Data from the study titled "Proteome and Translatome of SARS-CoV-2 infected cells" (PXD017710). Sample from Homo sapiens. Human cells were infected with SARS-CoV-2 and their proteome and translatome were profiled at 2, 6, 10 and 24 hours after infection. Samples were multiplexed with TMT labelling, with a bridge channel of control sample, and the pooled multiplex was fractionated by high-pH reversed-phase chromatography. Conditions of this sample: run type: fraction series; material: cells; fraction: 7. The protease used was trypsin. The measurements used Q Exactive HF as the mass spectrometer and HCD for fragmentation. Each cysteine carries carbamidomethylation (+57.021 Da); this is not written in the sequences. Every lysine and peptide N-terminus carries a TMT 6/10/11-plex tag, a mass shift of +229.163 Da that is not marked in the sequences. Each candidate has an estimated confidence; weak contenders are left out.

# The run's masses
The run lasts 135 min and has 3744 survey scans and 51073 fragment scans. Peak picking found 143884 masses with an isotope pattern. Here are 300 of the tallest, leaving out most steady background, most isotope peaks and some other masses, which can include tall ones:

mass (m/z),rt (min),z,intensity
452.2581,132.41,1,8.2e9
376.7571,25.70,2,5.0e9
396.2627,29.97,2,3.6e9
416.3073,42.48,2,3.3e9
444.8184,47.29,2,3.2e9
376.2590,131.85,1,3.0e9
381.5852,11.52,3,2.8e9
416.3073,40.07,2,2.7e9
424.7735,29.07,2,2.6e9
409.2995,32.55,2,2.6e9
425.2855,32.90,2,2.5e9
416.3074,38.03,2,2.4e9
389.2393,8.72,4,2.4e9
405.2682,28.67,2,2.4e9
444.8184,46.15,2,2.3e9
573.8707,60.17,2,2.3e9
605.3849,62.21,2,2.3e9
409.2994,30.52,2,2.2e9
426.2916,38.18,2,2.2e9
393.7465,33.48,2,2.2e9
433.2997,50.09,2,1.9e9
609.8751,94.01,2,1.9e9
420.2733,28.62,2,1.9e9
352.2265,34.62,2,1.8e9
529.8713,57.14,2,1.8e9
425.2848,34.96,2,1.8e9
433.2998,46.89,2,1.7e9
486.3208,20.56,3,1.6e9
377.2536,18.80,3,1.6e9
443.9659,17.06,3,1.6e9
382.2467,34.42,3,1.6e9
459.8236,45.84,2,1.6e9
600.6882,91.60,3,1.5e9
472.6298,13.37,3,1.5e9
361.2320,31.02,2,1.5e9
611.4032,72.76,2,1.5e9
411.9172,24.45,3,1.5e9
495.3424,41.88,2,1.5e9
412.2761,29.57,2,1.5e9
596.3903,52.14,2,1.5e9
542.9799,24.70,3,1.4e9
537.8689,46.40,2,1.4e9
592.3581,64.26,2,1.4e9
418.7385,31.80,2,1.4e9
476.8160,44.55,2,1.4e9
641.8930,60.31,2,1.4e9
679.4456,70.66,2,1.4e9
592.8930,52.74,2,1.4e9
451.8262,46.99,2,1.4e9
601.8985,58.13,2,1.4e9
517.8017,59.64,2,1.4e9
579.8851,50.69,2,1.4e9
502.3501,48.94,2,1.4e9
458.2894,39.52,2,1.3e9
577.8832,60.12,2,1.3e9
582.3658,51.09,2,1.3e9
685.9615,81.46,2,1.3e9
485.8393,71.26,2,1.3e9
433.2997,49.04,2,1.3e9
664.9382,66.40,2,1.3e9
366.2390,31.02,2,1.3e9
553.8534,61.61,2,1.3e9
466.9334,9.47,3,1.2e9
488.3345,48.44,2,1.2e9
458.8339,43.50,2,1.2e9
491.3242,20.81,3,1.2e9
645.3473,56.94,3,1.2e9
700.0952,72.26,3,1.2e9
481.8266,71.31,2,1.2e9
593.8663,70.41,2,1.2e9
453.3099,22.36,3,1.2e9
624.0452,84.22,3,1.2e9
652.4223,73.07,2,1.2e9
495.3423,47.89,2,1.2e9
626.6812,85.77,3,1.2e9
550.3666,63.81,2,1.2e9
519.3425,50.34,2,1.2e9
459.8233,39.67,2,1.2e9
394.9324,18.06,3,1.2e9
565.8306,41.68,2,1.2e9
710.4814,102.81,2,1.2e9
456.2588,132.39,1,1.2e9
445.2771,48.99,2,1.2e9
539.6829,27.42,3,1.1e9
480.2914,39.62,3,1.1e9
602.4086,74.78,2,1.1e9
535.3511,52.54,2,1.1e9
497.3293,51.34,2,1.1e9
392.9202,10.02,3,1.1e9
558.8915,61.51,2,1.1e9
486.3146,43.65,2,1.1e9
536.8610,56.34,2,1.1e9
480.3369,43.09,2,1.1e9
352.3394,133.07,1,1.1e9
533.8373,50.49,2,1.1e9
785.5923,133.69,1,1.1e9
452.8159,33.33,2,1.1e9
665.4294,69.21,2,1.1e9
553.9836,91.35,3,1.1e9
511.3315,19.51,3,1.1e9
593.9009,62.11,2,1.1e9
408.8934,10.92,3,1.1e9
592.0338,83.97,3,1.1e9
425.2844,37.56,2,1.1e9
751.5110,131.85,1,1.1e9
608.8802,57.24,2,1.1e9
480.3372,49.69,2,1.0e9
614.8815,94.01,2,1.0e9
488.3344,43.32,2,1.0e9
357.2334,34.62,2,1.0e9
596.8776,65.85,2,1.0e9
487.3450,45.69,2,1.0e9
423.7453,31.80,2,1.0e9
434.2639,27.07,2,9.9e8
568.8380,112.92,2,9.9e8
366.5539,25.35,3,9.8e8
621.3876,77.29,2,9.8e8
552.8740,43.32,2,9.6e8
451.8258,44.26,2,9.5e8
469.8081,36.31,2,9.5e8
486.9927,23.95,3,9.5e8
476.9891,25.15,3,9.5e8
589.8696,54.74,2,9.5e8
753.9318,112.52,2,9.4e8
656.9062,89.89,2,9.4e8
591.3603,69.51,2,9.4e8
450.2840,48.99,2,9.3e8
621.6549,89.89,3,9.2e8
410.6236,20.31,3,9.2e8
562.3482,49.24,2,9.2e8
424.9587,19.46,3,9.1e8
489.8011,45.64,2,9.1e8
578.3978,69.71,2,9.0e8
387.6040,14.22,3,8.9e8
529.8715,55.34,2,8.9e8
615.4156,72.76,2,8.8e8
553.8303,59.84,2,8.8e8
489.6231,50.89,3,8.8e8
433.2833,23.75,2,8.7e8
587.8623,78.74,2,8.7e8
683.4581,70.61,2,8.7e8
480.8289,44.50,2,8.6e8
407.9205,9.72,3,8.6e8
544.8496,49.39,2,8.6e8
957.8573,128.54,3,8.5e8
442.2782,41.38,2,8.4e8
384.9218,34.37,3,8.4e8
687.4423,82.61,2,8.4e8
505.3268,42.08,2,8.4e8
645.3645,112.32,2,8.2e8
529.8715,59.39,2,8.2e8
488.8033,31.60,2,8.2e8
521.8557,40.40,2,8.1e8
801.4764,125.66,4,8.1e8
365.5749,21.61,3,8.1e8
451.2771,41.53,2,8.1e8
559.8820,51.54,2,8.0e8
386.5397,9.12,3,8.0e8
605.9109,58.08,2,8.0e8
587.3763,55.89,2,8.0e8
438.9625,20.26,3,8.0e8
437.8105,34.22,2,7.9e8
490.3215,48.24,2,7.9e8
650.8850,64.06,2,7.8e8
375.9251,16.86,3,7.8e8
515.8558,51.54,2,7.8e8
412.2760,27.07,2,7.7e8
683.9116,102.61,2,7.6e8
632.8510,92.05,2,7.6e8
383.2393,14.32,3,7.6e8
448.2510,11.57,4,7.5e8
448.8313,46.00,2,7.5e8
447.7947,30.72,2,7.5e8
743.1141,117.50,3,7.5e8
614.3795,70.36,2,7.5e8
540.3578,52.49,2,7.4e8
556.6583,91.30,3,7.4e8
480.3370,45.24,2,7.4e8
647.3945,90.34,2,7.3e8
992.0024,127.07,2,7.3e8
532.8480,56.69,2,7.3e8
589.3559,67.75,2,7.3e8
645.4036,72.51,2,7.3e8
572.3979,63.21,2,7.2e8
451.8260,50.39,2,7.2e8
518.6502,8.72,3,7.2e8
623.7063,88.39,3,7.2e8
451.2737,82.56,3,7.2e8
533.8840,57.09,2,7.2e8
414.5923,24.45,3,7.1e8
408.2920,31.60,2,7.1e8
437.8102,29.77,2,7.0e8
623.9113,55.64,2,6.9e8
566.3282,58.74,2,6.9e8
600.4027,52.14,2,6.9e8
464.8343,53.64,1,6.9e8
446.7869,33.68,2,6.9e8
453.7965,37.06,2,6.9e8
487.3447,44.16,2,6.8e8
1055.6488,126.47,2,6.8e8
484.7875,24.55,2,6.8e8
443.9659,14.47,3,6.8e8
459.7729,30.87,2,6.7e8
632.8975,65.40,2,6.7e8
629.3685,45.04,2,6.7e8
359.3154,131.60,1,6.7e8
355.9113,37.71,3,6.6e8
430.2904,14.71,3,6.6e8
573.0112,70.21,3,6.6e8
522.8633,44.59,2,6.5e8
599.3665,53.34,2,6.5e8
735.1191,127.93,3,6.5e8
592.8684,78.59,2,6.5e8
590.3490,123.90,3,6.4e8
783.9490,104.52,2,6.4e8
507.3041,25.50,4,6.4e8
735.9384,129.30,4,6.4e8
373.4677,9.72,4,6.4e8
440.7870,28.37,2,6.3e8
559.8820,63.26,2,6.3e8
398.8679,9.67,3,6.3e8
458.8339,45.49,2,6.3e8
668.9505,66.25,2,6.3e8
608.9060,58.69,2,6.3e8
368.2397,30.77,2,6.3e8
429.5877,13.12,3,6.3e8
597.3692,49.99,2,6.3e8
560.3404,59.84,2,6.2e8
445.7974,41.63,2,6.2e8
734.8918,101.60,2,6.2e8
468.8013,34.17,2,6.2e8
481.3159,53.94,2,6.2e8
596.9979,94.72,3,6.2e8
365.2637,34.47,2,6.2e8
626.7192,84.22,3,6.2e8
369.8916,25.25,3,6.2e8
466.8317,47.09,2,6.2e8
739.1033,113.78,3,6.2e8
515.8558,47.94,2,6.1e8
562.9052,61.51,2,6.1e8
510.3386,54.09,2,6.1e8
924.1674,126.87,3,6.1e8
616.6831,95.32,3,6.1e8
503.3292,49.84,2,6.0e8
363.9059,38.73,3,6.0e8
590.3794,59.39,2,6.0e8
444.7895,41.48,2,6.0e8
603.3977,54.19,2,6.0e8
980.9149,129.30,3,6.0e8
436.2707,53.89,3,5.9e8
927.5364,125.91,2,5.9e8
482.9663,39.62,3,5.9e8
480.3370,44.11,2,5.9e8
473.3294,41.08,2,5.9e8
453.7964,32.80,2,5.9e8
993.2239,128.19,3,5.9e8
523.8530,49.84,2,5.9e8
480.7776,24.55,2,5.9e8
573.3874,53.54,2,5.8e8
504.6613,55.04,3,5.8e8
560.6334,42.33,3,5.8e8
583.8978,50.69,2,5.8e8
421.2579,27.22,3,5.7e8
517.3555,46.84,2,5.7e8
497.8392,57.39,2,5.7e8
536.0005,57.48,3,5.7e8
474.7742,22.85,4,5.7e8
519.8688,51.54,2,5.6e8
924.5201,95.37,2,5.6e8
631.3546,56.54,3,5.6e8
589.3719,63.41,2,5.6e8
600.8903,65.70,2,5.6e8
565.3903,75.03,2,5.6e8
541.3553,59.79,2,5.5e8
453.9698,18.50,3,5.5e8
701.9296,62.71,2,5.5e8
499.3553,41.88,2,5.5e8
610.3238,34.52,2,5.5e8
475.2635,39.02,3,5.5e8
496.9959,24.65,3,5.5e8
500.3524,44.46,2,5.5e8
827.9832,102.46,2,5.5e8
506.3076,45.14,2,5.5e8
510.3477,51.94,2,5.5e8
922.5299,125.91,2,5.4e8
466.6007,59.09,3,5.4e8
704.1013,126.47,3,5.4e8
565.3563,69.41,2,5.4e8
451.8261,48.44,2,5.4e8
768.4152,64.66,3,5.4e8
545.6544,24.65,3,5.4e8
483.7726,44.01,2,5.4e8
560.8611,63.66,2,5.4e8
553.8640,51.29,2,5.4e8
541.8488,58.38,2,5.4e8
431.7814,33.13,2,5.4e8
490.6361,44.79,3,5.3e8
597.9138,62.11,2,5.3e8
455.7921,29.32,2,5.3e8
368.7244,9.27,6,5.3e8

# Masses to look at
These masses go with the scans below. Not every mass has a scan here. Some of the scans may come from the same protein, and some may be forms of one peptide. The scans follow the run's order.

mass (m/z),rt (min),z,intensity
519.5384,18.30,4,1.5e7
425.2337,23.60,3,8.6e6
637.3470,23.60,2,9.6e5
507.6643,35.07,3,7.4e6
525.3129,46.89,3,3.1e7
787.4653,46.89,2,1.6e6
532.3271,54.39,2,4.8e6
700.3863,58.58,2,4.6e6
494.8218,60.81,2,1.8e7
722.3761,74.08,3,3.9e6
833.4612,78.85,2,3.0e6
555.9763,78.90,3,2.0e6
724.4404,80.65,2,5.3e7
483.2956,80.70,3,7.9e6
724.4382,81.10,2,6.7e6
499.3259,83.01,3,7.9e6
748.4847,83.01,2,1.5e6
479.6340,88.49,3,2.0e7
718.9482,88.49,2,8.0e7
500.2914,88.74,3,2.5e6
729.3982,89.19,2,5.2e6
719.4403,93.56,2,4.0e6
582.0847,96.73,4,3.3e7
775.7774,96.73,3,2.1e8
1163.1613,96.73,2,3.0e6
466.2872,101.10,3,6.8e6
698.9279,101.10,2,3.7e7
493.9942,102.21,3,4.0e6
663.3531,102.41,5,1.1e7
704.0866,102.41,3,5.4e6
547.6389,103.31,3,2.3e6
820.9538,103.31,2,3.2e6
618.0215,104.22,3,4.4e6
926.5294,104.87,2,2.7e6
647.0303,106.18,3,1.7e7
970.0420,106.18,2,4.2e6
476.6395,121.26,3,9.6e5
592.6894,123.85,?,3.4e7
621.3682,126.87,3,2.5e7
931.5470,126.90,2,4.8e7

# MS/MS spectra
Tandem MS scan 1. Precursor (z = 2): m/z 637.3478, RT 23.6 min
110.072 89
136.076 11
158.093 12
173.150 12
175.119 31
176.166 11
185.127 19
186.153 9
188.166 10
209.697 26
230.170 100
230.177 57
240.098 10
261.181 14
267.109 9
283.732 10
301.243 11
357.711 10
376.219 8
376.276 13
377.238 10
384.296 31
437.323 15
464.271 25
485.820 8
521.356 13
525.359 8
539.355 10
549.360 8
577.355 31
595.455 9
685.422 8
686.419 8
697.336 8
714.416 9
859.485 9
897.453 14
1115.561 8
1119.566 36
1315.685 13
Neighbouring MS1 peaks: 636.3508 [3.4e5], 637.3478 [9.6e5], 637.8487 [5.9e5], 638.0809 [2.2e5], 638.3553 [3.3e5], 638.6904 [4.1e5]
Leading candidate: FSLHEQQR
Reliability: firm, 99%
Lower-ranked matches: nothing close
What each peak is: 110.072 [imm(H)]; 158.093 [y1-NH3]; 175.119 [y1]; 230.170 [tag ion]; 357.711 [b4++]; 377.238 [b1]; 464.271 [b2]; 549.360 [a3]; 577.355 [b3]; 686.419 [a4]; 697.336 [y5]; 714.416 [b4]; 897.453 [y7]

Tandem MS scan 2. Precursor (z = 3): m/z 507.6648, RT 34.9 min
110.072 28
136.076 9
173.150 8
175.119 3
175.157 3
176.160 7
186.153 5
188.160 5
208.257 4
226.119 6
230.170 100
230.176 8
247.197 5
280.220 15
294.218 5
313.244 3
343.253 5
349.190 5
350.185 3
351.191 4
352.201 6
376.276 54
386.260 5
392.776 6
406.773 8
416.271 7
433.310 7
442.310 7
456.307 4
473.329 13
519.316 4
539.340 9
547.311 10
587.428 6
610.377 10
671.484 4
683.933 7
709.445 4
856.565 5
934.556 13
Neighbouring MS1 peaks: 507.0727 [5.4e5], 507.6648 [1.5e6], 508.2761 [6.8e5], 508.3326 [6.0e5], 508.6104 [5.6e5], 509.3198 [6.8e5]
Leading candidate: KPQVAYK
Reliability: firm, 99%
Lower-ranked matches: nothing close
What each peak is: 136.076 [imm(Y)]; 230.170 [tag ion]; 294.218 [b1++]; 376.276 [y1]; 406.773 [b3++]; 456.307 [b4++]; 539.340 [y2]; 587.428 [b1]; 610.377 [y3]; 709.445 [y4]; 934.556 [y6]

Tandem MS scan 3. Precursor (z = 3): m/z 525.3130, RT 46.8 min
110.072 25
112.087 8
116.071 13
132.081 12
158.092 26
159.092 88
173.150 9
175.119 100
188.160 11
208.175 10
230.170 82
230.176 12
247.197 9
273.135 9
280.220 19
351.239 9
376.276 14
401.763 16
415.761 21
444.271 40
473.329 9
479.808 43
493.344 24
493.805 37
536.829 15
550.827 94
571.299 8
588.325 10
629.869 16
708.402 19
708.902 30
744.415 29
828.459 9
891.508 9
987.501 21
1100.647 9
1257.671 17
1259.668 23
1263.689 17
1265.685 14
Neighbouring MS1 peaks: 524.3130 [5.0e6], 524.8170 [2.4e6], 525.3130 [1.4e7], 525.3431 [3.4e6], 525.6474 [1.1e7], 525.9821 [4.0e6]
Leading candidate: KNEGVNWLR
Reliability: firm, 99%
Lower-ranked matches: nothing close
What each peak is: 112.087 [imm(R-NH3)]; 158.092 [y1-NH3]; 159.092 [imm(W)]; 175.119 [y1]; 230.170 [tag ion]; 351.239 [b2++]; 415.761 [b3++]; 444.271 [b4++]; 493.805 [b5++]; 550.827 [b6++]; 571.299 [y4-NH3]; 588.325 [y4]; 744.415 [y6]; 987.501 [y8]; 1100.647 [b6]

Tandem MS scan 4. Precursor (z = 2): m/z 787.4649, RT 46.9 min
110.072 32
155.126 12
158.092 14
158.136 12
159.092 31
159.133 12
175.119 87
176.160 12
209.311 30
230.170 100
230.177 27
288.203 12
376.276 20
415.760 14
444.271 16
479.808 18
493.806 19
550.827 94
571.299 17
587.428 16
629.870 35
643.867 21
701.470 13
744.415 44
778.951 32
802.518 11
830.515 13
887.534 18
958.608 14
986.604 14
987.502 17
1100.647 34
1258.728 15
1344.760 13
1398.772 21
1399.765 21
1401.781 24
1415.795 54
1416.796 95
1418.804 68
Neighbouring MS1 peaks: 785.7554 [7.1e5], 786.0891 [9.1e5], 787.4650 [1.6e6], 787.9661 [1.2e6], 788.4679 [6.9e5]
The same neutral mass as scan 3, in a different charge state and at about the same time. Recurring here: scan 3's b4++, b5++, b6, b6++, y1, y6 and y8.
Leading candidate: KNEGVNWLR
Reliability: firm, 99%
Lower-ranked matches: nothing close
What each peak is: 158.092 [y1-NH3]; 159.092 [imm(W)]; 175.119 [y1]; 230.170 [tag ion]; 288.203 [y2]; 444.271 [b4++]; 493.806 [b5++]; 550.827 [b6++]; 571.299 [y4-NH3]; 587.428 [b1]; 643.867 [b7++]; 701.470 [b2]; 744.415 [y6]; 778.951 [parent-NH3++]; 802.518 [a3]; 830.515 [b3]; 887.534 [b4]; 958.608 [a5]; 986.604 [b5]; 987.502 [y8]; 1100.647 [b6]

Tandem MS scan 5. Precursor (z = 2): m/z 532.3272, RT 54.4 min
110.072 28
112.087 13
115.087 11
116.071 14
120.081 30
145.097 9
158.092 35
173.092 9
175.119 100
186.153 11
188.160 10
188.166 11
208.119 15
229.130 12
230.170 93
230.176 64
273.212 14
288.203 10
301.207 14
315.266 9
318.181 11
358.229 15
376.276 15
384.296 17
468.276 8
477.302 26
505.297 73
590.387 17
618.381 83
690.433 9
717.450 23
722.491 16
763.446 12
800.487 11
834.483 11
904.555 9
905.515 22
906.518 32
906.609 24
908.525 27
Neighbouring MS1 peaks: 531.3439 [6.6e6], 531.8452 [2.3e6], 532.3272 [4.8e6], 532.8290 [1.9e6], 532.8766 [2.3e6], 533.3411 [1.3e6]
Leading candidate: AGFLVTAR
Reliability: firm, 99%
Lower-ranked matches: nothing close
What each peak is: 112.087 [imm(R-NH3)]; 120.081 [imm(F)]; 145.097 [int(TA-CO)]; 158.092 [y1-NH3]; 173.092 [int(TA)]; 175.119 [y1]; 229.130 [y2-NH3]; 230.170 [tag ion]; 273.212 [a1]; 301.207 [b1]; 318.181 [int(GFL)]; 358.229 [b2]; 477.302 [a3]; 505.297 [b3]; 590.387 [a4]; 618.381 [b4]; 717.450 [b5]; 763.446 [y7]; 800.487 [b6-H2O]

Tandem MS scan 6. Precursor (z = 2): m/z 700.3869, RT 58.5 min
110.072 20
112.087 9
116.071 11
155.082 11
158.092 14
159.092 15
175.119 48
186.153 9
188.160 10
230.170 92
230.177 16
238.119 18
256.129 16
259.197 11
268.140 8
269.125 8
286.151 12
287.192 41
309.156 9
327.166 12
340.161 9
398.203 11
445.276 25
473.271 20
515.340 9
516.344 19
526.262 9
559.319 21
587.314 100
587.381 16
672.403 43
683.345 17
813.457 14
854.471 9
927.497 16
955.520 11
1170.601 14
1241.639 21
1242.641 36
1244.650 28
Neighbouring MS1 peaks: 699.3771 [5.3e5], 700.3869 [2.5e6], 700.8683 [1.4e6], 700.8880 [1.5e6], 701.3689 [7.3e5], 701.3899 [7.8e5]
Leading candidate: GWNLPGTAAQR
Reliability: firm, 99%
Lower-ranked matches: nothing close
What each peak is: 112.087 [imm(R-NH3)]; 155.082 [int(PG)]; 158.092 [y1-NH3]; 159.092 [imm(W)]; 175.119 [y1]; 230.170 [tag ion]; 238.119 [int(PGT-H2O)]; 256.129 [int(PGT)]; 259.197 [a1]; 286.151 [y2-NH3]; 287.192 [b1]; 327.166 [int(PGTA)]; 398.203 [int(PGTAA)]; 445.276 [a2]; 473.271 [b2]; 526.262 [int(PGTAAQ)]; 559.319 [a3]; 587.314 [b3]; 683.345 [y7-NH3]; 813.457 [y8]; 854.471 [b6]; 927.497 [y9]; 955.520 [b7]

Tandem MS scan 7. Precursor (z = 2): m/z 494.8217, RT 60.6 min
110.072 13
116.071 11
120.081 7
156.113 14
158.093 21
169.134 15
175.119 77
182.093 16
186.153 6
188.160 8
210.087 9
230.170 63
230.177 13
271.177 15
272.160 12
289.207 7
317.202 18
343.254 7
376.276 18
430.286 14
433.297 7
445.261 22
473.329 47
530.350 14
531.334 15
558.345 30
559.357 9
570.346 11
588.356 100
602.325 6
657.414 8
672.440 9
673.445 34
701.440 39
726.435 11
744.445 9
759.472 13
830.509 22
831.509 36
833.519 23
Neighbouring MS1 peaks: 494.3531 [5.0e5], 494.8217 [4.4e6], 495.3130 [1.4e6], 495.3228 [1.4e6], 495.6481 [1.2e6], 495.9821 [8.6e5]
Leading candidate: SLTGLIR
Reliability: firm, 99%
Lower-ranked matches: nothing close
What each peak is: 158.093 [y1-NH3]; 175.119 [y1]; 230.170 [tag ion]; 271.177 [y2-NH3]; 272.160 [int(LTG)]; 289.207 [a1]; 317.202 [b1]; 430.286 [b2]; 531.334 [b3]; 559.357 [y5]; 570.346 [b4-H2O]; 588.356 [b4]; 672.440 [y6]; 673.445 [a5]; 701.440 [b5]

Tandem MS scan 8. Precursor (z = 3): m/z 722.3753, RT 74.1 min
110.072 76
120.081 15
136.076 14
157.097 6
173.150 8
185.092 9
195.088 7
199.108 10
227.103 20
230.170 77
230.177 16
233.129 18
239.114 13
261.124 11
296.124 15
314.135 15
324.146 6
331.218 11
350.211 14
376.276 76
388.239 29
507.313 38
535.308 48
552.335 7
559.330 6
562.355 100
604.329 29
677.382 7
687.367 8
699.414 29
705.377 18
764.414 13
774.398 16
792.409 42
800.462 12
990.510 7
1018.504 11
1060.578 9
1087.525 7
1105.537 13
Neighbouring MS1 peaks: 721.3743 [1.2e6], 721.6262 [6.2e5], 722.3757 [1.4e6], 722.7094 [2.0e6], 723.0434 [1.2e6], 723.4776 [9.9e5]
Leading candidate: TGFS(-h2o)TSPESPYTHWK
Reliability: fair, 65%
Lower-ranked matches: TGFSTS(-h2o)PESPYTHWK (speculative, 15%); TGFST(-h2o)SPESPYTHWK (speculative, 10%)
Same sequence; the site is what is uncertain.
What each peak is for the leading candidate: 110.072 [imm(H)]; 120.081 [imm(F)]; 136.076 [imm(Y)]; 157.097 [int(SP-CO)]; 185.092 [int(SP)]; 199.108 [int(PE-CO)]; 227.103 [int(PE)]; 230.170 [tag ion]; 233.129 [int(PY-CO)]; 239.114 [int(TH)]; 261.124 [int(PY)]; 296.124 [int(SPE-H2O)]; 314.135 [int(SPE)]; 324.146 [int(HW)]; 331.218 [b1]; 350.211 [y3++]; 376.276 [y1]; 388.239 [b2]; 507.313 [a3]; 535.308 [b3]; 562.355 [y2]; 604.329 [b4]; 677.382 [a5]; 699.414 [y3]; 705.377 [b5]; 764.414 [a6]; 774.398 [b6-H2O]; 792.409 [b6]; 800.462 [y4]; 990.510 [a8]; 1018.504 [b8]; 1060.578 [y6]; 1087.525 [b9-H2O]; 1105.537 [b9]

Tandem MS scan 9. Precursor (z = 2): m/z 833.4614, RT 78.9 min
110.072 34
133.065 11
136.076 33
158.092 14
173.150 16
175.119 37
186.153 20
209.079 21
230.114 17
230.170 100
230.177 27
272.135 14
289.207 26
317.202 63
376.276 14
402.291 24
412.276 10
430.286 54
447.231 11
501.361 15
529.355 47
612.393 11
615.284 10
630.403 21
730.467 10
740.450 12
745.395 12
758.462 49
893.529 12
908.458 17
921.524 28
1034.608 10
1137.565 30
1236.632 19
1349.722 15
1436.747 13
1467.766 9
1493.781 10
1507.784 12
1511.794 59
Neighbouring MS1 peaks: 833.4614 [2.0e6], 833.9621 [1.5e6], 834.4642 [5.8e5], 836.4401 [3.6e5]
Leading candidate: SLVTQYLNATGNR
Reliability: firm, 99%
Lower-ranked matches: nothing close
What each peak is: 136.076 [imm(Y)]; 158.092 [y1-NH3]; 175.119 [y1]; 230.114 [int(TQ)]; 230.170 [tag ion]; 272.135 [y2-NH3]; 289.207 [a1]; 317.202 [b1]; 402.291 [a2]; 412.276 [b2-H2O]; 430.286 [b2]; 447.231 [y4]; 501.361 [a3]; 529.355 [b3]; 612.393 [b4-H2O]; 615.284 [y6-NH3]; 630.403 [b4]; 730.467 [a5]; 740.450 [b5-H2O]; 745.395 [y7]; 758.462 [b5]; 893.529 [a6]; 908.458 [y8]; 921.524 [b6]; 1034.608 [b7]; 1137.565 [y10]; 1236.632 [y11]; 1349.722 [y12]

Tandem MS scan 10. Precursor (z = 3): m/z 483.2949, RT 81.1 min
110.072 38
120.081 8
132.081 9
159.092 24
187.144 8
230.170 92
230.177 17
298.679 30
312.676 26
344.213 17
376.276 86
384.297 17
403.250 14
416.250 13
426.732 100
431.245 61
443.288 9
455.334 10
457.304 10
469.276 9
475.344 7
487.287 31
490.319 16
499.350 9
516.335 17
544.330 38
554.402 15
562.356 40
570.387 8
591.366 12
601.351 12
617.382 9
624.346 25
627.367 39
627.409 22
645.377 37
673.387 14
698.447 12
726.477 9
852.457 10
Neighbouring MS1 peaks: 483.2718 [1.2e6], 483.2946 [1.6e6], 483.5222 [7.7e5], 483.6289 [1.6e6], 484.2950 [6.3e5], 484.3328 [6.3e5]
Leading candidate: NSLTLQWK
Reliability: firm, 99%
Lower-ranked matches: nothing close
What each peak is: 159.092 [imm(W)]; 230.170 [tag ion]; 344.213 [b1]; 376.276 [y1]; 403.250 [a2]; 431.245 [b2]; 516.335 [a3]; 544.330 [b3]; 562.356 [y2]; 617.382 [a4]; 627.367 [b4-H2O]; 645.377 [b4]; 673.387 [y3-NH3]

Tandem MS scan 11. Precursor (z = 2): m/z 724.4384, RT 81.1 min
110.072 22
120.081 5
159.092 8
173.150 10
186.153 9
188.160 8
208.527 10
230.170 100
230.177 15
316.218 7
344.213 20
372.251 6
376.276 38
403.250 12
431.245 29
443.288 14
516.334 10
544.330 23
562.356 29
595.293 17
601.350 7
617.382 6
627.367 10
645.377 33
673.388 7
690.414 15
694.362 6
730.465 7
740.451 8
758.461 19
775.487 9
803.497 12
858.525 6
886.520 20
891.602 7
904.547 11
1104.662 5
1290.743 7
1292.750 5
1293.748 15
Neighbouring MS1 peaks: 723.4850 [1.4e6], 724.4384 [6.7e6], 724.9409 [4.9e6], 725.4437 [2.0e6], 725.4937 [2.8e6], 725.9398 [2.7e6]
Same neutral mass as scan 10, in a different charge state and at about the same time. The peaks in common include scan 10's b1, b2, b3, b4, y1 and y2.
Leading candidate: NSLTLQWK
Reliability: firm, 99%
Lower-ranked matches: nothing close
What each peak is: 159.092 [imm(W)]; 230.170 [tag ion]; 316.218 [a1]; 344.213 [b1]; 376.276 [y1]; 403.250 [a2]; 431.245 [b2]; 516.334 [a3]; 544.330 [b3]; 562.356 [y2]; 617.382 [a4]; 627.367 [b4-H2O]; 645.377 [b4]; 673.388 [y3-NH3]; 690.414 [y3]; 730.465 [a5]; 740.451 [b5-H2O]; 758.461 [b5]; 803.497 [y4]; 858.525 [a6]; 886.520 [b6]; 904.547 [y5]; 1104.662 [y7]

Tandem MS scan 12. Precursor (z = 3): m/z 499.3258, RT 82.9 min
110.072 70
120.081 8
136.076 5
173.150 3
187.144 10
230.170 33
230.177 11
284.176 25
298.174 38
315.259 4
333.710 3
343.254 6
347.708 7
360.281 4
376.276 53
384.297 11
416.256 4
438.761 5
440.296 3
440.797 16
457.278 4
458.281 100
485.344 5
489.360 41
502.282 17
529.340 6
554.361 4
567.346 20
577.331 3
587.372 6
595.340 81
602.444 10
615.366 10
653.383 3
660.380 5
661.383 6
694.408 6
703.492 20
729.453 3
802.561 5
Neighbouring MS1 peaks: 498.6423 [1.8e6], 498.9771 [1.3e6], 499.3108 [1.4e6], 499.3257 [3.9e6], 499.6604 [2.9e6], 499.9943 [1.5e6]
Leading candidate: LDHVVTIIK
Reliability: firm, 99%
Lower-ranked matches: nothing close
What each peak is: 110.072 [imm(H)]; 230.170 [tag ion]; 298.174 [b3++]; 315.259 [a1]; 343.254 [b1]; 347.708 [b4++]; 376.276 [y1]; 438.761 [b6-H2O++]; 458.281 [b2]; 489.360 [y2]; 567.346 [a3]; 577.331 [b3-H2O]; 595.340 [b3]; 602.444 [y3]; 694.408 [b4]; 703.492 [y4]; 802.561 [y5]

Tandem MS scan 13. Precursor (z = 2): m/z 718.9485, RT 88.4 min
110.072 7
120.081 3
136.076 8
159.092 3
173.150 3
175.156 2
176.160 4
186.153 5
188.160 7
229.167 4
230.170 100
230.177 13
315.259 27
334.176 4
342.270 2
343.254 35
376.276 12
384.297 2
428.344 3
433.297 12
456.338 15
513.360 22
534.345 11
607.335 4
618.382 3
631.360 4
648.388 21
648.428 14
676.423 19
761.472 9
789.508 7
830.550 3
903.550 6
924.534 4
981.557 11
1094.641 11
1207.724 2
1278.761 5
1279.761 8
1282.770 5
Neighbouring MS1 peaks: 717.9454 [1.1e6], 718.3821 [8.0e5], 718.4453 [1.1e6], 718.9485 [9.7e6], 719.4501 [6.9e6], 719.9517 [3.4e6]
Leading candidate: ILGYINTGK
Reliability: firm, 99%
Lower-ranked matches: nothing close
What each peak is: 136.076 [imm(Y)]; 230.170 [tag ion]; 315.259 [a1]; 334.176 [int(LGY)]; 343.254 [b1]; 376.276 [y1]; 428.344 [a2]; 433.297 [y2]; 456.338 [b2]; 513.360 [b3]; 534.345 [y3]; 631.360 [y4-NH3]; 648.388 [y4]; 648.428 [a4]; 676.423 [b4]; 761.472 [y5]; 789.508 [b5]; 903.550 [b6]; 924.534 [y6]; 981.557 [y7]; 1094.641 [y8]

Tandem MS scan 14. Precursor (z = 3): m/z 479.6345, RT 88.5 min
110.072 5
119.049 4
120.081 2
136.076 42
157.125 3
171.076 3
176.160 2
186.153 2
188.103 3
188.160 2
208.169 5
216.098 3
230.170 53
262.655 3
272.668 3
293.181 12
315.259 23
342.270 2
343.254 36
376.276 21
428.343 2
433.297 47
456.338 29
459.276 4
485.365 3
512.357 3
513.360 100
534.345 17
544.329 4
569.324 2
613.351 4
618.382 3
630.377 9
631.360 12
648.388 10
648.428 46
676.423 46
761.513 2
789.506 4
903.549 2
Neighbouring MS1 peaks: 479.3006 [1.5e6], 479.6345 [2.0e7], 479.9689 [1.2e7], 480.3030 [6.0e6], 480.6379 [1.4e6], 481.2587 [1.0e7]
Same neutral mass as scan 13, at another charge and at about the same time. Shared peaks include that scan's b3, b4, b5, b6, y1, y2, y3 and y4.
Leading candidate: ILGYINTGK
Reliability: firm, 99%
Lower-ranked matches: nothing close
What each peak is: 136.076 [imm(Y)]; 188.103 [int(NT-CO)]; 216.098 [int(NT)]; 230.170 [tag ion]; 315.259 [a1]; 343.254 [b1]; 376.276 [y1]; 428.343 [a2]; 433.297 [y2]; 456.338 [b2]; 485.365 [a3]; 513.360 [b3]; 534.345 [y3]; 630.377 [y4-H2O]; 631.360 [y4-NH3]; 648.388 [y4]; 648.428 [a4]; 676.423 [b4]; 761.513 [a5]; 789.506 [b5]; 903.549 [b6]

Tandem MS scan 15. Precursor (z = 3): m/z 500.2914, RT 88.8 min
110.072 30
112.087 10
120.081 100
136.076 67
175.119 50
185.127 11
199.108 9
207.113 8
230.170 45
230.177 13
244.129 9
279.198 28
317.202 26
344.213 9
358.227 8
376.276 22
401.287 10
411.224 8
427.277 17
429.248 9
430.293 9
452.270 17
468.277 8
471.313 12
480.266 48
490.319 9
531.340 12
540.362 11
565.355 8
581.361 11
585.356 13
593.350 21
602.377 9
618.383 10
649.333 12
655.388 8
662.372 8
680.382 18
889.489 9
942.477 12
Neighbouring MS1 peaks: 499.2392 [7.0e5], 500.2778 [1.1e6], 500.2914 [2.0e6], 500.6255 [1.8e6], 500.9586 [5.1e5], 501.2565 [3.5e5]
Leading candidate: SYISFDILRR
Reliability: firm, 99%
Lower-ranked matches: nothing close
What each peak is: 112.087 [imm(R-NH3)]; 120.081 [imm(F)]; 136.076 [imm(Y)]; 175.119 [y1]; 230.170 [tag ion]; 279.198 [y4++]; 317.202 [b1]; 427.277 [y3-NH3]; 452.270 [a2]; 480.266 [b2]; 540.362 [y4-NH3]; 565.355 [a3]; 593.350 [b3]; 655.388 [y5-NH3]; 662.372 [b4-H2O]; 680.382 [b4]; 889.489 [y7-NH3]; 942.477 [b6]

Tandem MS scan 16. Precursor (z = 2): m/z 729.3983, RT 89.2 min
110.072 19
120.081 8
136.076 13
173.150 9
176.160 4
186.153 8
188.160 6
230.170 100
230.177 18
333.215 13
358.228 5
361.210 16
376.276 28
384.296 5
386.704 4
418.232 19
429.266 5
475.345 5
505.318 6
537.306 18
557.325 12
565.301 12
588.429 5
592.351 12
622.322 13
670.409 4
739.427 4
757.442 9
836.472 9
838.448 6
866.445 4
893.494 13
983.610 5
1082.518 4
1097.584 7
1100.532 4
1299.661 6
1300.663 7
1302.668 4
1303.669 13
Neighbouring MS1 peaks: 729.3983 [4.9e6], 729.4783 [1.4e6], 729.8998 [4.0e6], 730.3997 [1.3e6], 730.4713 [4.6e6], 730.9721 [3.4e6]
Leading candidate: MGFGPFSEK
Reliability: firm, 99%
Lower-ranked matches: nothing close
What each peak is: 120.081 [imm(F)]; 230.170 [tag ion]; 333.215 [a1]; 361.210 [b1]; 376.276 [y1]; 418.232 [b2]; 505.318 [y2]; 537.306 [a3]; 565.301 [b3]; 592.351 [y3]; 622.322 [b4]; 836.472 [y5]; 838.448 [a6]; 866.445 [b6]; 893.494 [y6]; 1082.518 [b8]; 1097.584 [y8]

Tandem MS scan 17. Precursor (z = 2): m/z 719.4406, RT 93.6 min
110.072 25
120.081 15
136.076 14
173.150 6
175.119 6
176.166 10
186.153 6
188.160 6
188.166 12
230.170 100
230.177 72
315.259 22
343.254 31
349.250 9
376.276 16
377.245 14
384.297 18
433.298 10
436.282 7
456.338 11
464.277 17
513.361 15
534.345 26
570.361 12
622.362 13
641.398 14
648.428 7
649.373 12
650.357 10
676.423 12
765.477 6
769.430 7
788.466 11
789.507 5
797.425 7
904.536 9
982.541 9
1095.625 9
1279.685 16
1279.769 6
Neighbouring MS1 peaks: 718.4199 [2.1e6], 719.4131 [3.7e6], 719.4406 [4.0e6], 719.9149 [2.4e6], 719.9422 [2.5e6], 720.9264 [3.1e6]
Compared with scan 13, this peptide measures about 0.98 Da heavier. Recurring here: scan 13's b1, b2, b3, b4, b5, y1, y2 and y3. Shifted by that mass: that scan's b6 to 904.536, y4 to 649.373, y7 to 982.541, y8 to 1095.625.
Leading candidate: ILGYIN(deam)TGK
Reliability: firm, 99%
Lower-ranked matches: nothing close
What each peak is: 136.076 [imm(Y)]; 230.170 [tag ion]; 315.259 [a1]; 343.254 [b1]; 376.276 [y1]; 433.298 [y2]; 456.338 [b2]; 513.361 [b3]; 534.345 [y3]; 648.428 [a4]; 649.373 [y4]; 676.423 [b4]; 789.507 [b5]; 904.536 [b6]; 982.541 [y7]; 1095.625 [y8]

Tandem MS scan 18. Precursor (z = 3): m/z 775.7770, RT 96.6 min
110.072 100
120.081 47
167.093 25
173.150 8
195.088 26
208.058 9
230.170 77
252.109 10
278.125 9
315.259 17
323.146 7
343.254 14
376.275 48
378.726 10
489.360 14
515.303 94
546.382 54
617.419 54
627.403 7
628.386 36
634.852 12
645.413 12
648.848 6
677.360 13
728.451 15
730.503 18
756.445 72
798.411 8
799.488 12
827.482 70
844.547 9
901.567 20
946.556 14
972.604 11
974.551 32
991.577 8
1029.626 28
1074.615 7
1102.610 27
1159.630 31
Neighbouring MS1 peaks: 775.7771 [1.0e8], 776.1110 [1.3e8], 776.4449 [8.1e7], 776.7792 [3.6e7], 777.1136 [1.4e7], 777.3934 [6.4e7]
Leading candidate: IGDLQAFQGHGAGNLAGLK
Reliability: firm, 99%
Lower-ranked matches: nothing close
What each peak is: 110.072 [imm(H)]; 120.081 [imm(F)]; 167.093 [int(GH-CO)]; 195.088 [int(GH)]; 230.170 [tag ion]; 252.109 [int(GHG)]; 315.259 [a1]; 323.146 [int(QGH)]; 343.254 [b1]; 376.275 [y1]; 489.360 [y2]; 515.303 [b3]; 546.382 [y3]; 617.419 [y4]; 628.386 [b4]; 648.848 [b10++]; 677.360 [b11++]; 728.451 [a5]; 730.503 [y5]; 756.445 [b5]; 798.411 [b14++]; 799.488 [a6]; 827.482 [b6]; 844.547 [y6]; 901.567 [y7]; 946.556 [a7]; 972.604 [y8]; 974.551 [b7]; 1029.626 [y9]; 1074.615 [a8]; 1102.610 [b8]; 1159.630 [b9]

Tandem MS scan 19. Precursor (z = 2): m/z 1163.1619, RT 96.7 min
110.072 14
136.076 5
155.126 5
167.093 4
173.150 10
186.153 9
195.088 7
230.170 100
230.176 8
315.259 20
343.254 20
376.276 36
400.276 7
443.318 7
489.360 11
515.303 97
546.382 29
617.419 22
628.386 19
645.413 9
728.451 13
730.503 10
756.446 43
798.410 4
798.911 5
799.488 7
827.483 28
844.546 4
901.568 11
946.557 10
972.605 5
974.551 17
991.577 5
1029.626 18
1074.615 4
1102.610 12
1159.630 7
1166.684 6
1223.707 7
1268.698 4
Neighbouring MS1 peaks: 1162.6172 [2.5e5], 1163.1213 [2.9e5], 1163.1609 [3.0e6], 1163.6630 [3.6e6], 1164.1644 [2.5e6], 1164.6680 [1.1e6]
Same neutral mass as scan 18, in a different charge state and at about the same time. Shared peaks include scan 18's y2, y3, y4, y5, y6, y7, y8 and y9.
Leading candidate: IGDLQAFQGHGAGNLAGLK
Reliability: firm, 99%
Lower-ranked matches: nothing close
What each peak is: 110.072 [imm(H)]; 167.093 [int(GH-CO)]; 195.088 [int(GH)]; 230.170 [tag ion]; 315.259 [a1]; 343.254 [b1]; 376.276 [y1]; 400.276 [b2]; 489.360 [y2]; 515.303 [b3]; 546.382 [y3]; 617.419 [y4]; 628.386 [b4]; 728.451 [a5]; 730.503 [y5]; 756.446 [b5]; 798.410 [b14++]; 798.911 [b14++ isotope]; 799.488 [a6]; 827.483 [b6]; 844.546 [y6]; 901.568 [y7]; 946.557 [a7]; 972.605 [y8]; 974.551 [b7]; 1029.626 [y9]; 1074.615 [a8]; 1102.610 [b8]; 1159.630 [b9]; 1166.684 [y10]; 1223.707 [y11]

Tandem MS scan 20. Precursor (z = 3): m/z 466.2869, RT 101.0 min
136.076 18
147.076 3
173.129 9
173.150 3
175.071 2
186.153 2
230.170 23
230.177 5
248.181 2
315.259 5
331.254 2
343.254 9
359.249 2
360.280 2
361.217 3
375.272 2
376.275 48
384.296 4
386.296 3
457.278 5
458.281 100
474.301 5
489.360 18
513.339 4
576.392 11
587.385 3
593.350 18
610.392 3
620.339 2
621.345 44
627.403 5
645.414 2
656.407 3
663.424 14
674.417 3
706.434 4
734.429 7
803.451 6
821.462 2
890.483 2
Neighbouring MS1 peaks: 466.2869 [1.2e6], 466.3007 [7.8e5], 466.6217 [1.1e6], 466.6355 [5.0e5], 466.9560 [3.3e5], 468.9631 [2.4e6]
Leading candidate: LDYLSSLK
Reliability: firm, 99%
Lower-ranked matches: nothing close
What each peak is: 136.076 [imm(Y)]; 147.076 [int(SS-CO)]; 175.071 [int(SS)]; 230.170 [tag ion]; 315.259 [a1]; 343.254 [b1]; 359.249 [y1-NH3]; 376.275 [y1]; 458.281 [b2]; 489.360 [y2]; 576.392 [y3]; 593.350 [a3]; 621.345 [b3]; 645.414 [y4-H2O]; 663.424 [y4]; 706.434 [a4]; 734.429 [b4]; 803.451 [b5-H2O]; 821.462 [b5]; 890.483 [b6-H2O]

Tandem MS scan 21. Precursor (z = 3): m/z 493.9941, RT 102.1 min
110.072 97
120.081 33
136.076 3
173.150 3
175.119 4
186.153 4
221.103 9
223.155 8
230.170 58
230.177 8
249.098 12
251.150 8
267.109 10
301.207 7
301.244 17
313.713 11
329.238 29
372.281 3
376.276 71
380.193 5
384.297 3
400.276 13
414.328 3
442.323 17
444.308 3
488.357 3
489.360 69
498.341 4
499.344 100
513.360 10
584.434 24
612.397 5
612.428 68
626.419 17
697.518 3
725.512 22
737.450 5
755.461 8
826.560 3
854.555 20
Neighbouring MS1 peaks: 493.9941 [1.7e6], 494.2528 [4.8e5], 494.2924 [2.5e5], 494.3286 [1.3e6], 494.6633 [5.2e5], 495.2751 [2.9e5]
Leading candidate: VIGIIEHLK
Reliability: firm, 99%
Lower-ranked matches: nothing close
What each peak is: 110.072 [imm(H)]; 223.155 [int(HL-CO)]; 230.170 [tag ion]; 249.098 [int(EH-H2O)]; 251.150 [int(HL)]; 267.109 [int(EH)]; 301.244 [a1]; 313.713 [y3++]; 329.238 [b1]; 376.276 [y1]; 380.193 [int(IEH)]; 414.328 [a2]; 442.323 [b2]; 489.360 [y2]; 499.344 [b3]; 584.434 [a4]; 612.428 [b4]; 626.419 [y3]; 697.518 [a5]; 725.512 [b5]; 737.450 [y4-H2O]; 755.461 [y4]; 826.560 [a6]; 854.555 [b6]

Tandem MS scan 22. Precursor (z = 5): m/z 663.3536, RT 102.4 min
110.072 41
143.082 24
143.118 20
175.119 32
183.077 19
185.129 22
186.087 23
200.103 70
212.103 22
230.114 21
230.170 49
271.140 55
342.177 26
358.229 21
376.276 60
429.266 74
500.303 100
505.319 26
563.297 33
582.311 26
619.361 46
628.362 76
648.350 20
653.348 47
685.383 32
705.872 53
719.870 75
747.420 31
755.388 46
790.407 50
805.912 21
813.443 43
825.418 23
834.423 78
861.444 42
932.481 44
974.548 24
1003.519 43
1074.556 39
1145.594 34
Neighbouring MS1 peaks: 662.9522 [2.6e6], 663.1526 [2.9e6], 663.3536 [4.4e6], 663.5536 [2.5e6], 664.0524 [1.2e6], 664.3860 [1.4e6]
Leading candidate: GAAAQGQTQTVAAQAQALAAQAAAAAHAAQAHR with an M+2 precursor
Reliability: good, 90%
Lower-ranked matches: nothing close
What each peak is: 110.072 [imm(H)]; 143.082 [int(AA)]; 175.119 [y1]; 185.129 [int(AL)]; 186.087 [int(QG)]; 200.103 [int(AQ)]; 212.103 [int(QT-H2O)]; 230.114 [int(QT)]; 230.170 [tag ion]; 271.140 [int(AAQ)]; 342.177 [int(AAAQ)]; 358.229 [b2]; 429.266 [b3]; 500.303 [b4]; 582.311 [y5]; 628.362 [b5]; 653.348 [y6]; 685.383 [b6]; 790.407 [y7]; 813.443 [b7]; 861.444 [y8]; 932.481 [y9]; 1003.519 [y10]; 1074.556 [y11]; 1145.594 [y12]

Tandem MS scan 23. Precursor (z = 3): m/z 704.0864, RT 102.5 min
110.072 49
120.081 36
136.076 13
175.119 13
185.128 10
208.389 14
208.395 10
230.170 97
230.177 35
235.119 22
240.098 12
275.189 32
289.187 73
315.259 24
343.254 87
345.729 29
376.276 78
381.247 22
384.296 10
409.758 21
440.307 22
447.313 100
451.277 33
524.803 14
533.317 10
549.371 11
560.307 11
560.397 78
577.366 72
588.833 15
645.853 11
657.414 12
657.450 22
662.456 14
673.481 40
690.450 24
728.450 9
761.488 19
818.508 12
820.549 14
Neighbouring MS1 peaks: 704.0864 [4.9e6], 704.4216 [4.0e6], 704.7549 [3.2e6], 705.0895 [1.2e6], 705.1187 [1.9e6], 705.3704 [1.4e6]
Leading candidate: LPHLAGTEQNFLLAK
Reliability: firm, 99%
Lower-ranked matches: nothing close
What each peak is: 110.072 [imm(H)]; 120.081 [imm(F)]; 185.128 [int(LA)]; 230.170 [tag ion]; 235.119 [int(PH)]; 289.187 [b3++]; 315.259 [a1]; 343.254 [b1]; 345.729 [b4++]; 376.276 [y1]; 381.247 [b5++]; 409.758 [b6++]; 440.307 [b2]; 447.313 [y2]; 451.277 [b7-H2O++]; 524.803 [b8++]; 549.371 [a3]; 560.397 [y3]; 577.366 [b3]; 588.833 [b9++]; 645.853 [b10++]; 662.456 [a4]; 673.481 [y4]; 690.450 [b4]; 761.488 [b5]; 818.508 [b6]; 820.549 [y5]

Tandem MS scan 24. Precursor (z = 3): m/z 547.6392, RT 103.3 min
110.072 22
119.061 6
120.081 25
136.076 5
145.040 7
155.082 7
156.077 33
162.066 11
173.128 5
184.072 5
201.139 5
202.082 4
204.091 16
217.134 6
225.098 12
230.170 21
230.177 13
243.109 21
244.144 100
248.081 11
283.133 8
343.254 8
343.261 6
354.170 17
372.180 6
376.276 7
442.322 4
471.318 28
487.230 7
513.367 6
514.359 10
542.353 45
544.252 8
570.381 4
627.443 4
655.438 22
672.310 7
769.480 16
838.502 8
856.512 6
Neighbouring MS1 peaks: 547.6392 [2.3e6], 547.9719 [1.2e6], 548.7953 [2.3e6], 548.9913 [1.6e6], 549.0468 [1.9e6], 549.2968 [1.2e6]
Leading candidate: IQALNSLGAGPFSH
Reliability: firm, 99%
Lower-ranked matches: nothing close
What each peak is: 110.072 [imm(H)]; 120.081 [imm(F)]; 155.082 [int(GP)]; 156.077 [y1]; 184.072 [int(NS-H2O)]; 202.082 [int(NS)]; 225.098 [y2-H2O]; 230.170 [tag ion]; 243.109 [y2]; 343.254 [b1]; 471.318 [b2]; 487.230 [y4]; 514.359 [a3]; 542.353 [b3]; 544.252 [y5]; 627.443 [a4]; 655.438 [b4]; 672.310 [y7]; 769.480 [b5]; 838.502 [b6-H2O]; 856.512 [b6]

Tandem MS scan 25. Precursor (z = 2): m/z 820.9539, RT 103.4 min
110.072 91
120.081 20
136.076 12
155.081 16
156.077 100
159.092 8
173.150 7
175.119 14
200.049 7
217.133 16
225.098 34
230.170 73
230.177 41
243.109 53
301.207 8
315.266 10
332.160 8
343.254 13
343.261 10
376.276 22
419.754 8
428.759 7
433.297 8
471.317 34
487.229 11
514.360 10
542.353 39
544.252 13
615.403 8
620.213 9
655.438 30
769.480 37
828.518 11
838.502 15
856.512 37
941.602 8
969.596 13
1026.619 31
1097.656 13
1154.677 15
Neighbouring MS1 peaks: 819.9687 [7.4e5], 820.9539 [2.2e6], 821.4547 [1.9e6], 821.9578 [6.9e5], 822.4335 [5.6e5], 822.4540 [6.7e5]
The same neutral mass as scan 24, in a different charge state and at about the same time. Shared peaks include that scan's b3, b4, b5, b6, y1, y2, y4 and y5.
Leading candidate: IQALNSLGAGPFSH
Reliability: firm, 99%
Lower-ranked matches: nothing close
What each peak is: 110.072 [imm(H)]; 120.081 [imm(F)]; 155.081 [int(GP)]; 156.077 [y1]; 225.098 [y2-H2O]; 230.170 [tag ion]; 243.109 [y2]; 332.160 [int(PFS)]; 343.254 [b1]; 471.317 [b2]; 487.229 [y4]; 514.360 [a3]; 542.353 [b3]; 544.252 [y5]; 655.438 [b4]; 769.480 [b5]; 828.518 [a6]; 838.502 [b6-H2O]; 856.512 [b6]; 941.602 [a7]; 969.596 [b7]; 1026.619 [b8]; 1097.656 [b9]; 1154.677 [b10]

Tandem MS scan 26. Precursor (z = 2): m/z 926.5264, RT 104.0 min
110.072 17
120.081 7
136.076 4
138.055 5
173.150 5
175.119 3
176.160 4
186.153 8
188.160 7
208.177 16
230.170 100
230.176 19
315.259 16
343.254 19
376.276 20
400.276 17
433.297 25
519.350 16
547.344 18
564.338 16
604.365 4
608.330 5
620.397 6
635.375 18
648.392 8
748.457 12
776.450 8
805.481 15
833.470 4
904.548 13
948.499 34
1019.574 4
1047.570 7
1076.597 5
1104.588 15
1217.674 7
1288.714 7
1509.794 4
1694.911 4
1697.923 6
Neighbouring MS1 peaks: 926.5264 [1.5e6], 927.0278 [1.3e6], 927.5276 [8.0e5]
Leading candidate: LGFTQGDVGLAMGK
Reliability: firm, 99%
Lower-ranked matches: nothing close
What each peak is: 120.081 [imm(F)]; 230.170 [tag ion]; 315.259 [a1]; 343.254 [b1]; 376.276 [y1]; 400.276 [b2]; 433.297 [y2]; 519.350 [a3]; 547.344 [b3]; 564.338 [y3]; 620.397 [a4]; 635.375 [y4]; 648.392 [b4]; 748.457 [y5]; 776.450 [b5]; 805.481 [y6]; 833.470 [b6]; 904.548 [y7]; 948.499 [b7]; 1019.574 [y8]; 1047.570 [b8]; 1076.597 [y9]; 1104.588 [b9]; 1217.674 [b10]; 1288.714 [b11]; 1509.794 [y13]

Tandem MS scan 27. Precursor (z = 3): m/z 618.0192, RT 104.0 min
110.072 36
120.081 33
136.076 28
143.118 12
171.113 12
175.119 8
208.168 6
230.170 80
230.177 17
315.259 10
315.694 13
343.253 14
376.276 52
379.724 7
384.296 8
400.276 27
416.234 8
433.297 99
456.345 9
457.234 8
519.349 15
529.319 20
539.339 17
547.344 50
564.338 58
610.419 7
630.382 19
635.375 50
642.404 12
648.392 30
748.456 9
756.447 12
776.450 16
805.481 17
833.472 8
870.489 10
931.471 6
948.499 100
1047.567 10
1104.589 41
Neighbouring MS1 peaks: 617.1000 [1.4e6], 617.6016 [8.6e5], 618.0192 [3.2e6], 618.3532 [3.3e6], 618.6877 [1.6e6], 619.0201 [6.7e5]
Same neutral mass as scan 26, in a different charge state and at about the same time. Shared peaks include scan 26's b8, b9, y1, y2, y3, y4, y5 and y6.
Leading candidate: LGFTQGDVGLAMGK
Reliability: firm, 99%
Lower-ranked matches: nothing close
What each peak is: 120.081 [imm(F)]; 143.118 [int(GL-CO)]; 171.113 [int(GL)]; 230.170 [tag ion]; 315.259 [a1]; 343.253 [b1]; 376.276 [y1]; 400.276 [b2]; 433.297 [y2]; 519.349 [a3]; 547.344 [b3]; 564.338 [y3]; 630.382 [b4-H2O]; 635.375 [y4]; 648.392 [b4]; 748.456 [y5]; 776.450 [b5]; 805.481 [y6]; 833.472 [b6]; 931.471 [b7-NH3]; 948.499 [b7]; 1047.567 [b8]; 1104.589 [b9]

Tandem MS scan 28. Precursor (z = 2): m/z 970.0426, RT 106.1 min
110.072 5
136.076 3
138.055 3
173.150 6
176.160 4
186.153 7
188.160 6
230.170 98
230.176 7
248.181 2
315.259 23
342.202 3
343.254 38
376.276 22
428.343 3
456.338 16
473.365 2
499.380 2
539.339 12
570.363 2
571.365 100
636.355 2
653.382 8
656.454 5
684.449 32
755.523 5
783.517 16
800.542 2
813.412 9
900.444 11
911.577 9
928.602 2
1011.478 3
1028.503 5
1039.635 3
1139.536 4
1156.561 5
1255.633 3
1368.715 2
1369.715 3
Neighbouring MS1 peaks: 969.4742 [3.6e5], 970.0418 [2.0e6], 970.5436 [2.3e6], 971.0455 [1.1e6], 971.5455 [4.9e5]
Leading candidate: LLDLVQQSCNYK
Reliability: firm, 99%
Lower-ranked matches: nothing close
What each peak is: 136.076 [imm(Y)]; 230.170 [tag ion]; 315.259 [a1]; 342.202 [int(LDL)]; 343.254 [b1]; 376.276 [y1]; 428.343 [a2]; 456.338 [b2]; 539.339 [y2]; 571.365 [b3]; 636.355 [y3-NH3]; 653.382 [y3]; 656.454 [a4]; 684.449 [b4]; 755.523 [a5]; 783.517 [b5]; 813.412 [y4]; 900.444 [y5]; 911.577 [b6]; 1011.478 [y6-NH3]; 1028.503 [y6]; 1039.635 [b7]; 1139.536 [y7-NH3]; 1156.561 [y7]; 1255.633 [y8]; 1368.715 [y9]; 1369.715 [y9 isotope]

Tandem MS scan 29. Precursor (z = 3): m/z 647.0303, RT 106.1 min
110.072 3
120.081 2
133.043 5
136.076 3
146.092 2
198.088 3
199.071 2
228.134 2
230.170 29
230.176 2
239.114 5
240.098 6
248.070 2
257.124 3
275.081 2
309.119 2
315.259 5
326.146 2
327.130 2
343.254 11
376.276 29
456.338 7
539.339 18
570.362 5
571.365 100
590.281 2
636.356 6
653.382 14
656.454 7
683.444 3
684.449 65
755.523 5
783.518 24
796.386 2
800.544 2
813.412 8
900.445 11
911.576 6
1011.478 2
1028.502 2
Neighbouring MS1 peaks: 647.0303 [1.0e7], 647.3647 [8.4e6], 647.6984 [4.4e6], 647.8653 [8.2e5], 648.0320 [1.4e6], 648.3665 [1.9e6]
Same neutral mass as scan 28, in a different charge state and at about the same time. Recurring here: scan 28's b5, b6, y1, y2, y3, y4, y5 and y6.
Leading candidate: LLDLVQQSCNYK
Reliability: firm, 99%
Lower-ranked matches: nothing close
What each peak is: 133.043 [imm(C(cam))]; 136.076 [imm(Y)]; 228.134 [int(VQ)]; 230.170 [tag ion]; 248.070 [int(SC)]; 257.124 [int(QQ)]; 275.081 [int(CN)]; 315.259 [a1]; 343.254 [b1]; 376.276 [y1]; 456.338 [b2]; 539.339 [y2]; 571.365 [b3]; 636.356 [y3-NH3]; 653.382 [y3]; 656.454 [a4]; 684.449 [b4]; 755.523 [a5]; 783.518 [b5]; 796.386 [y4-NH3]; 813.412 [y4]; 900.445 [y5]; 911.576 [b6]; 1011.478 [y6-NH3]; 1028.502 [y6]

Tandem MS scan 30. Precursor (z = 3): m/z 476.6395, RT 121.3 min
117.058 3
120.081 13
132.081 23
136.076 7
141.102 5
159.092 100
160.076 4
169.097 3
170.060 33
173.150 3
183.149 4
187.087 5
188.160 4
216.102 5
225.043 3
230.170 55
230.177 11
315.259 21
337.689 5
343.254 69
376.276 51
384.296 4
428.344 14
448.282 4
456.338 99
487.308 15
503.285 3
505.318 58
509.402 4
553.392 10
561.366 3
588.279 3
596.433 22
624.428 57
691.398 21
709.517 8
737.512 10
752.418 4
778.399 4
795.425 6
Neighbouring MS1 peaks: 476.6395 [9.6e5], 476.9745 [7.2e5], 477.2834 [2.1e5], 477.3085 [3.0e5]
Leading candidate: LIPALWEK
Reliability: firm, 99%
Lower-ranked matches: nothing close
What each peak is: 141.102 [int(PA-CO)]; 159.092 [imm(W)]; 169.097 [int(PA)]; 230.170 [tag ion]; 315.259 [a1]; 337.689 [y3-NH3++]; 343.254 [b1]; 376.276 [y1]; 428.344 [a2]; 456.338 [b2]; 487.308 [y2-H2O]; 505.318 [y2]; 553.392 [b3]; 596.433 [a4]; 624.428 [b4]; 691.398 [y3]; 709.517 [a5]; 737.512 [b5]

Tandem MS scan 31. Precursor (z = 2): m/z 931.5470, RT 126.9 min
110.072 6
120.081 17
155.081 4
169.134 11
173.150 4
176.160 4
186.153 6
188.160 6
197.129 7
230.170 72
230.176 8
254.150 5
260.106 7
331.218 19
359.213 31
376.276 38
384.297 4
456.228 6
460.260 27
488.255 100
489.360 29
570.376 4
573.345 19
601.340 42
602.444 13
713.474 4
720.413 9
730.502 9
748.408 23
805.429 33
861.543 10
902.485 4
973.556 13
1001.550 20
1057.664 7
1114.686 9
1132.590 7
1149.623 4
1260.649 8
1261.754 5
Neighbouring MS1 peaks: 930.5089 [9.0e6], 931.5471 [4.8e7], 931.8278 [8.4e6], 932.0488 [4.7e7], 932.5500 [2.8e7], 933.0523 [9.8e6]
Leading candidate: EEIFGPVMQILK
Reliability: firm, 99%
Lower-ranked matches: nothing close
What each peak is: 120.081 [imm(F)]; 155.081 [int(GP)]; 169.134 [int(PV-CO)]; 197.129 [int(PV)]; 230.170 [tag ion]; 254.150 [int(GPV)]; 260.106 [int(MQ)]; 331.218 [a1]; 359.213 [b1]; 376.276 [y1]; 456.228 [int(PVMQ)]; 460.260 [a2]; 488.255 [b2]; 489.360 [y2]; 573.345 [a3]; 601.340 [b3]; 602.444 [y3]; 713.474 [y4-NH3]; 720.413 [a4]; 730.502 [y4]; 748.408 [b4]; 805.429 [b5]; 861.543 [y5]; 902.485 [b6]; 973.556 [a7]; 1001.550 [b7]; 1057.664 [y7]; 1114.686 [y8]; 1132.590 [b8]; 1260.649 [b9]; 1261.754 [y9]

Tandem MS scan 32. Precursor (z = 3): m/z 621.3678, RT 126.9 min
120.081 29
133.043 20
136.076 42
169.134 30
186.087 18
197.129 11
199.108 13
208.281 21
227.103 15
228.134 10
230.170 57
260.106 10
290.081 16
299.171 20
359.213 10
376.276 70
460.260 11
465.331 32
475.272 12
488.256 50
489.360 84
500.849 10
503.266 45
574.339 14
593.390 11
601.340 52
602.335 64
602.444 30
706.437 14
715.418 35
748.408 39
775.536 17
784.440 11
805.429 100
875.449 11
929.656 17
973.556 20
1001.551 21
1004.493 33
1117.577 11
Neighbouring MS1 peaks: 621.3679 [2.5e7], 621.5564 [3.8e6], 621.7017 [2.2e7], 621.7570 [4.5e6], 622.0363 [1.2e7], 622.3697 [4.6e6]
The same neutral mass as scan 31, in a different charge state and at about the same time. Shared peaks include that scan's b2, b3, b4, b5, b7, y1, y2 and y3.
Leading candidate: EEIFGPVMQILK
Reliability: firm, 99%
Lower-ranked matches: nothing close
What each peak is: 120.081 [imm(F)]; 169.134 [int(PV-CO)]; 197.129 [int(PV)]; 230.170 [tag ion]; 260.106 [int(MQ)]; 359.213 [b1]; 376.276 [y1]; 460.260 [a2]; 488.256 [b2]; 489.360 [y2]; 601.340 [b3]; 602.444 [y3]; 748.408 [b4]; 805.429 [b5]; 973.556 [a7]; 1001.551 [b7]

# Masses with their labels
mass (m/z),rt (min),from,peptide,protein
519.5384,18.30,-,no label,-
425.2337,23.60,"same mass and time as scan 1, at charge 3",FSLHEQQR,TBC1D4
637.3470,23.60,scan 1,FSLHEQQR,TBC1D4
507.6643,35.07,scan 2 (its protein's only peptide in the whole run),KPQVAYK,PLEKHA2 (rests on one peptide)
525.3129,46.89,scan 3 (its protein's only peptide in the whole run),KNEGVNWLR,CHMP1A (rests on one peptide)
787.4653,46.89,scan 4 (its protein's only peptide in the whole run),KNEGVNWLR,CHMP1A (rests on one peptide)
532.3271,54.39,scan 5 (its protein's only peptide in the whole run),AGFLVTAR,SH3YL1 (rests on one peptide)
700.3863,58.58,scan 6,GWNLPGTAAQR,NAALAD2
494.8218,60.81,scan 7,SLTGLIR,PKP3
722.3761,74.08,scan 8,TGFS(-h2o)TSPESPYTHWK (site uncertain),PRMT1
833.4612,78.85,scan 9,SLVTQYLNATGNR,SLC3A2
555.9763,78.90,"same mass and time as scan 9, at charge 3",SLVTQYLNATGNR,SLC3A2
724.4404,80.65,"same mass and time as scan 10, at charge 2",NSLTLQWK,FNDC3A
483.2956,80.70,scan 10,NSLTLQWK,FNDC3A
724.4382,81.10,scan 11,NSLTLQWK,FNDC3A
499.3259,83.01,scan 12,LDHVVTIIK,PRMT1
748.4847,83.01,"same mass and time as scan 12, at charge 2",LDHVVTIIK,PRMT1
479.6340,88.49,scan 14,ILGYINTGK,ALDH2
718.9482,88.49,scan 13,ILGYINTGK,ALDH2
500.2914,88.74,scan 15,SYISFDILRR,CARS1
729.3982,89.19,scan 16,MGFGPFSEK,FNDC3A
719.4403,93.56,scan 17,ILGYIN(deam)TGK,ALDH2
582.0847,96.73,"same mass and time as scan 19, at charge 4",IGDLQAFQGHGAGNLAGLK,SLC3A2
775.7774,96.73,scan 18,IGDLQAFQGHGAGNLAGLK,SLC3A2
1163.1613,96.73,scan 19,IGDLQAFQGHGAGNLAGLK,SLC3A2
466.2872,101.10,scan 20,LDYLSSLK,SLC3A2
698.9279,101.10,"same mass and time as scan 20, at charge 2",LDYLSSLK,SLC3A2
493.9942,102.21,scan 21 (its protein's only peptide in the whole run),VIGIIEHLK,LIG4 (rests on one peptide)
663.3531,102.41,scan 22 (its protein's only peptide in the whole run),GAAAQGQTQTVAAQAQALAAQAAAAAHAAQAHR with an M+2 precursor,PI4K2A (rests on one peptide)
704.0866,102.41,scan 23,LPHLAGTEQNFLLAK,NAALAD2
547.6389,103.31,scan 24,IQALNSLGAGPFSH,FNDC3A
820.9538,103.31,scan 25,IQALNSLGAGPFSH,FNDC3A
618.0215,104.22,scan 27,LGFTQGDVGLAMGK,POU2F1 (or a close relative)
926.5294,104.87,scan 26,LGFTQGDVGLAMGK,POU2F1 (or a close relative)
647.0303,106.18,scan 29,LLDLVQQSCNYK,SNU13
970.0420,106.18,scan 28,LLDLVQQSCNYK,SNU13
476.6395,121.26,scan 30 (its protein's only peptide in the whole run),LIPALWEK,PGPEP1 (rests on one peptide)
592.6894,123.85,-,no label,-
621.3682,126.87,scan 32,EEIFGPVMQILK,ALDH2
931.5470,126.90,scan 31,EEIFGPVMQILK,ALDH2

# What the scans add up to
- Scans 6 and 23: 2 peptides of N-acetylated-alpha-linked acidic dipeptidase 2 (NAALAD2, Q9Y3Q0). These scans cover residues 70-84 and 235-245 of its 740 residues.
- Scans 8 and 12: 2 peptides of Protein arginine N-methyltransferase 1 (PRMT1, Q99873). These scans cover residues 135-143 and 299-313 of its 371 residues.
- Scans 9, 18, 19 and 20: 3 peptides of Amino acid transporter heavy chain SLC3A2 (SLC3A2, P08195). These scans cover residues 227-245, 248-255 and 417-429 of its 630 residues.
- Scans 10, 11, 16, 24 and 25: 3 peptides of Fibronectin type-III domain-containing protein 3A (FNDC3A, Q9Y2H6). These scans cover residues 385-392, 741-749 and 928-941 of its 1198 residues.
- Scans 13, 14, 17, 31 and 32: 2 peptides of Aldehyde dehydrogenase, mitochondrial (ALDH2, P05091). These scans cover residues 370-378 and 415-426 of its 517 residues.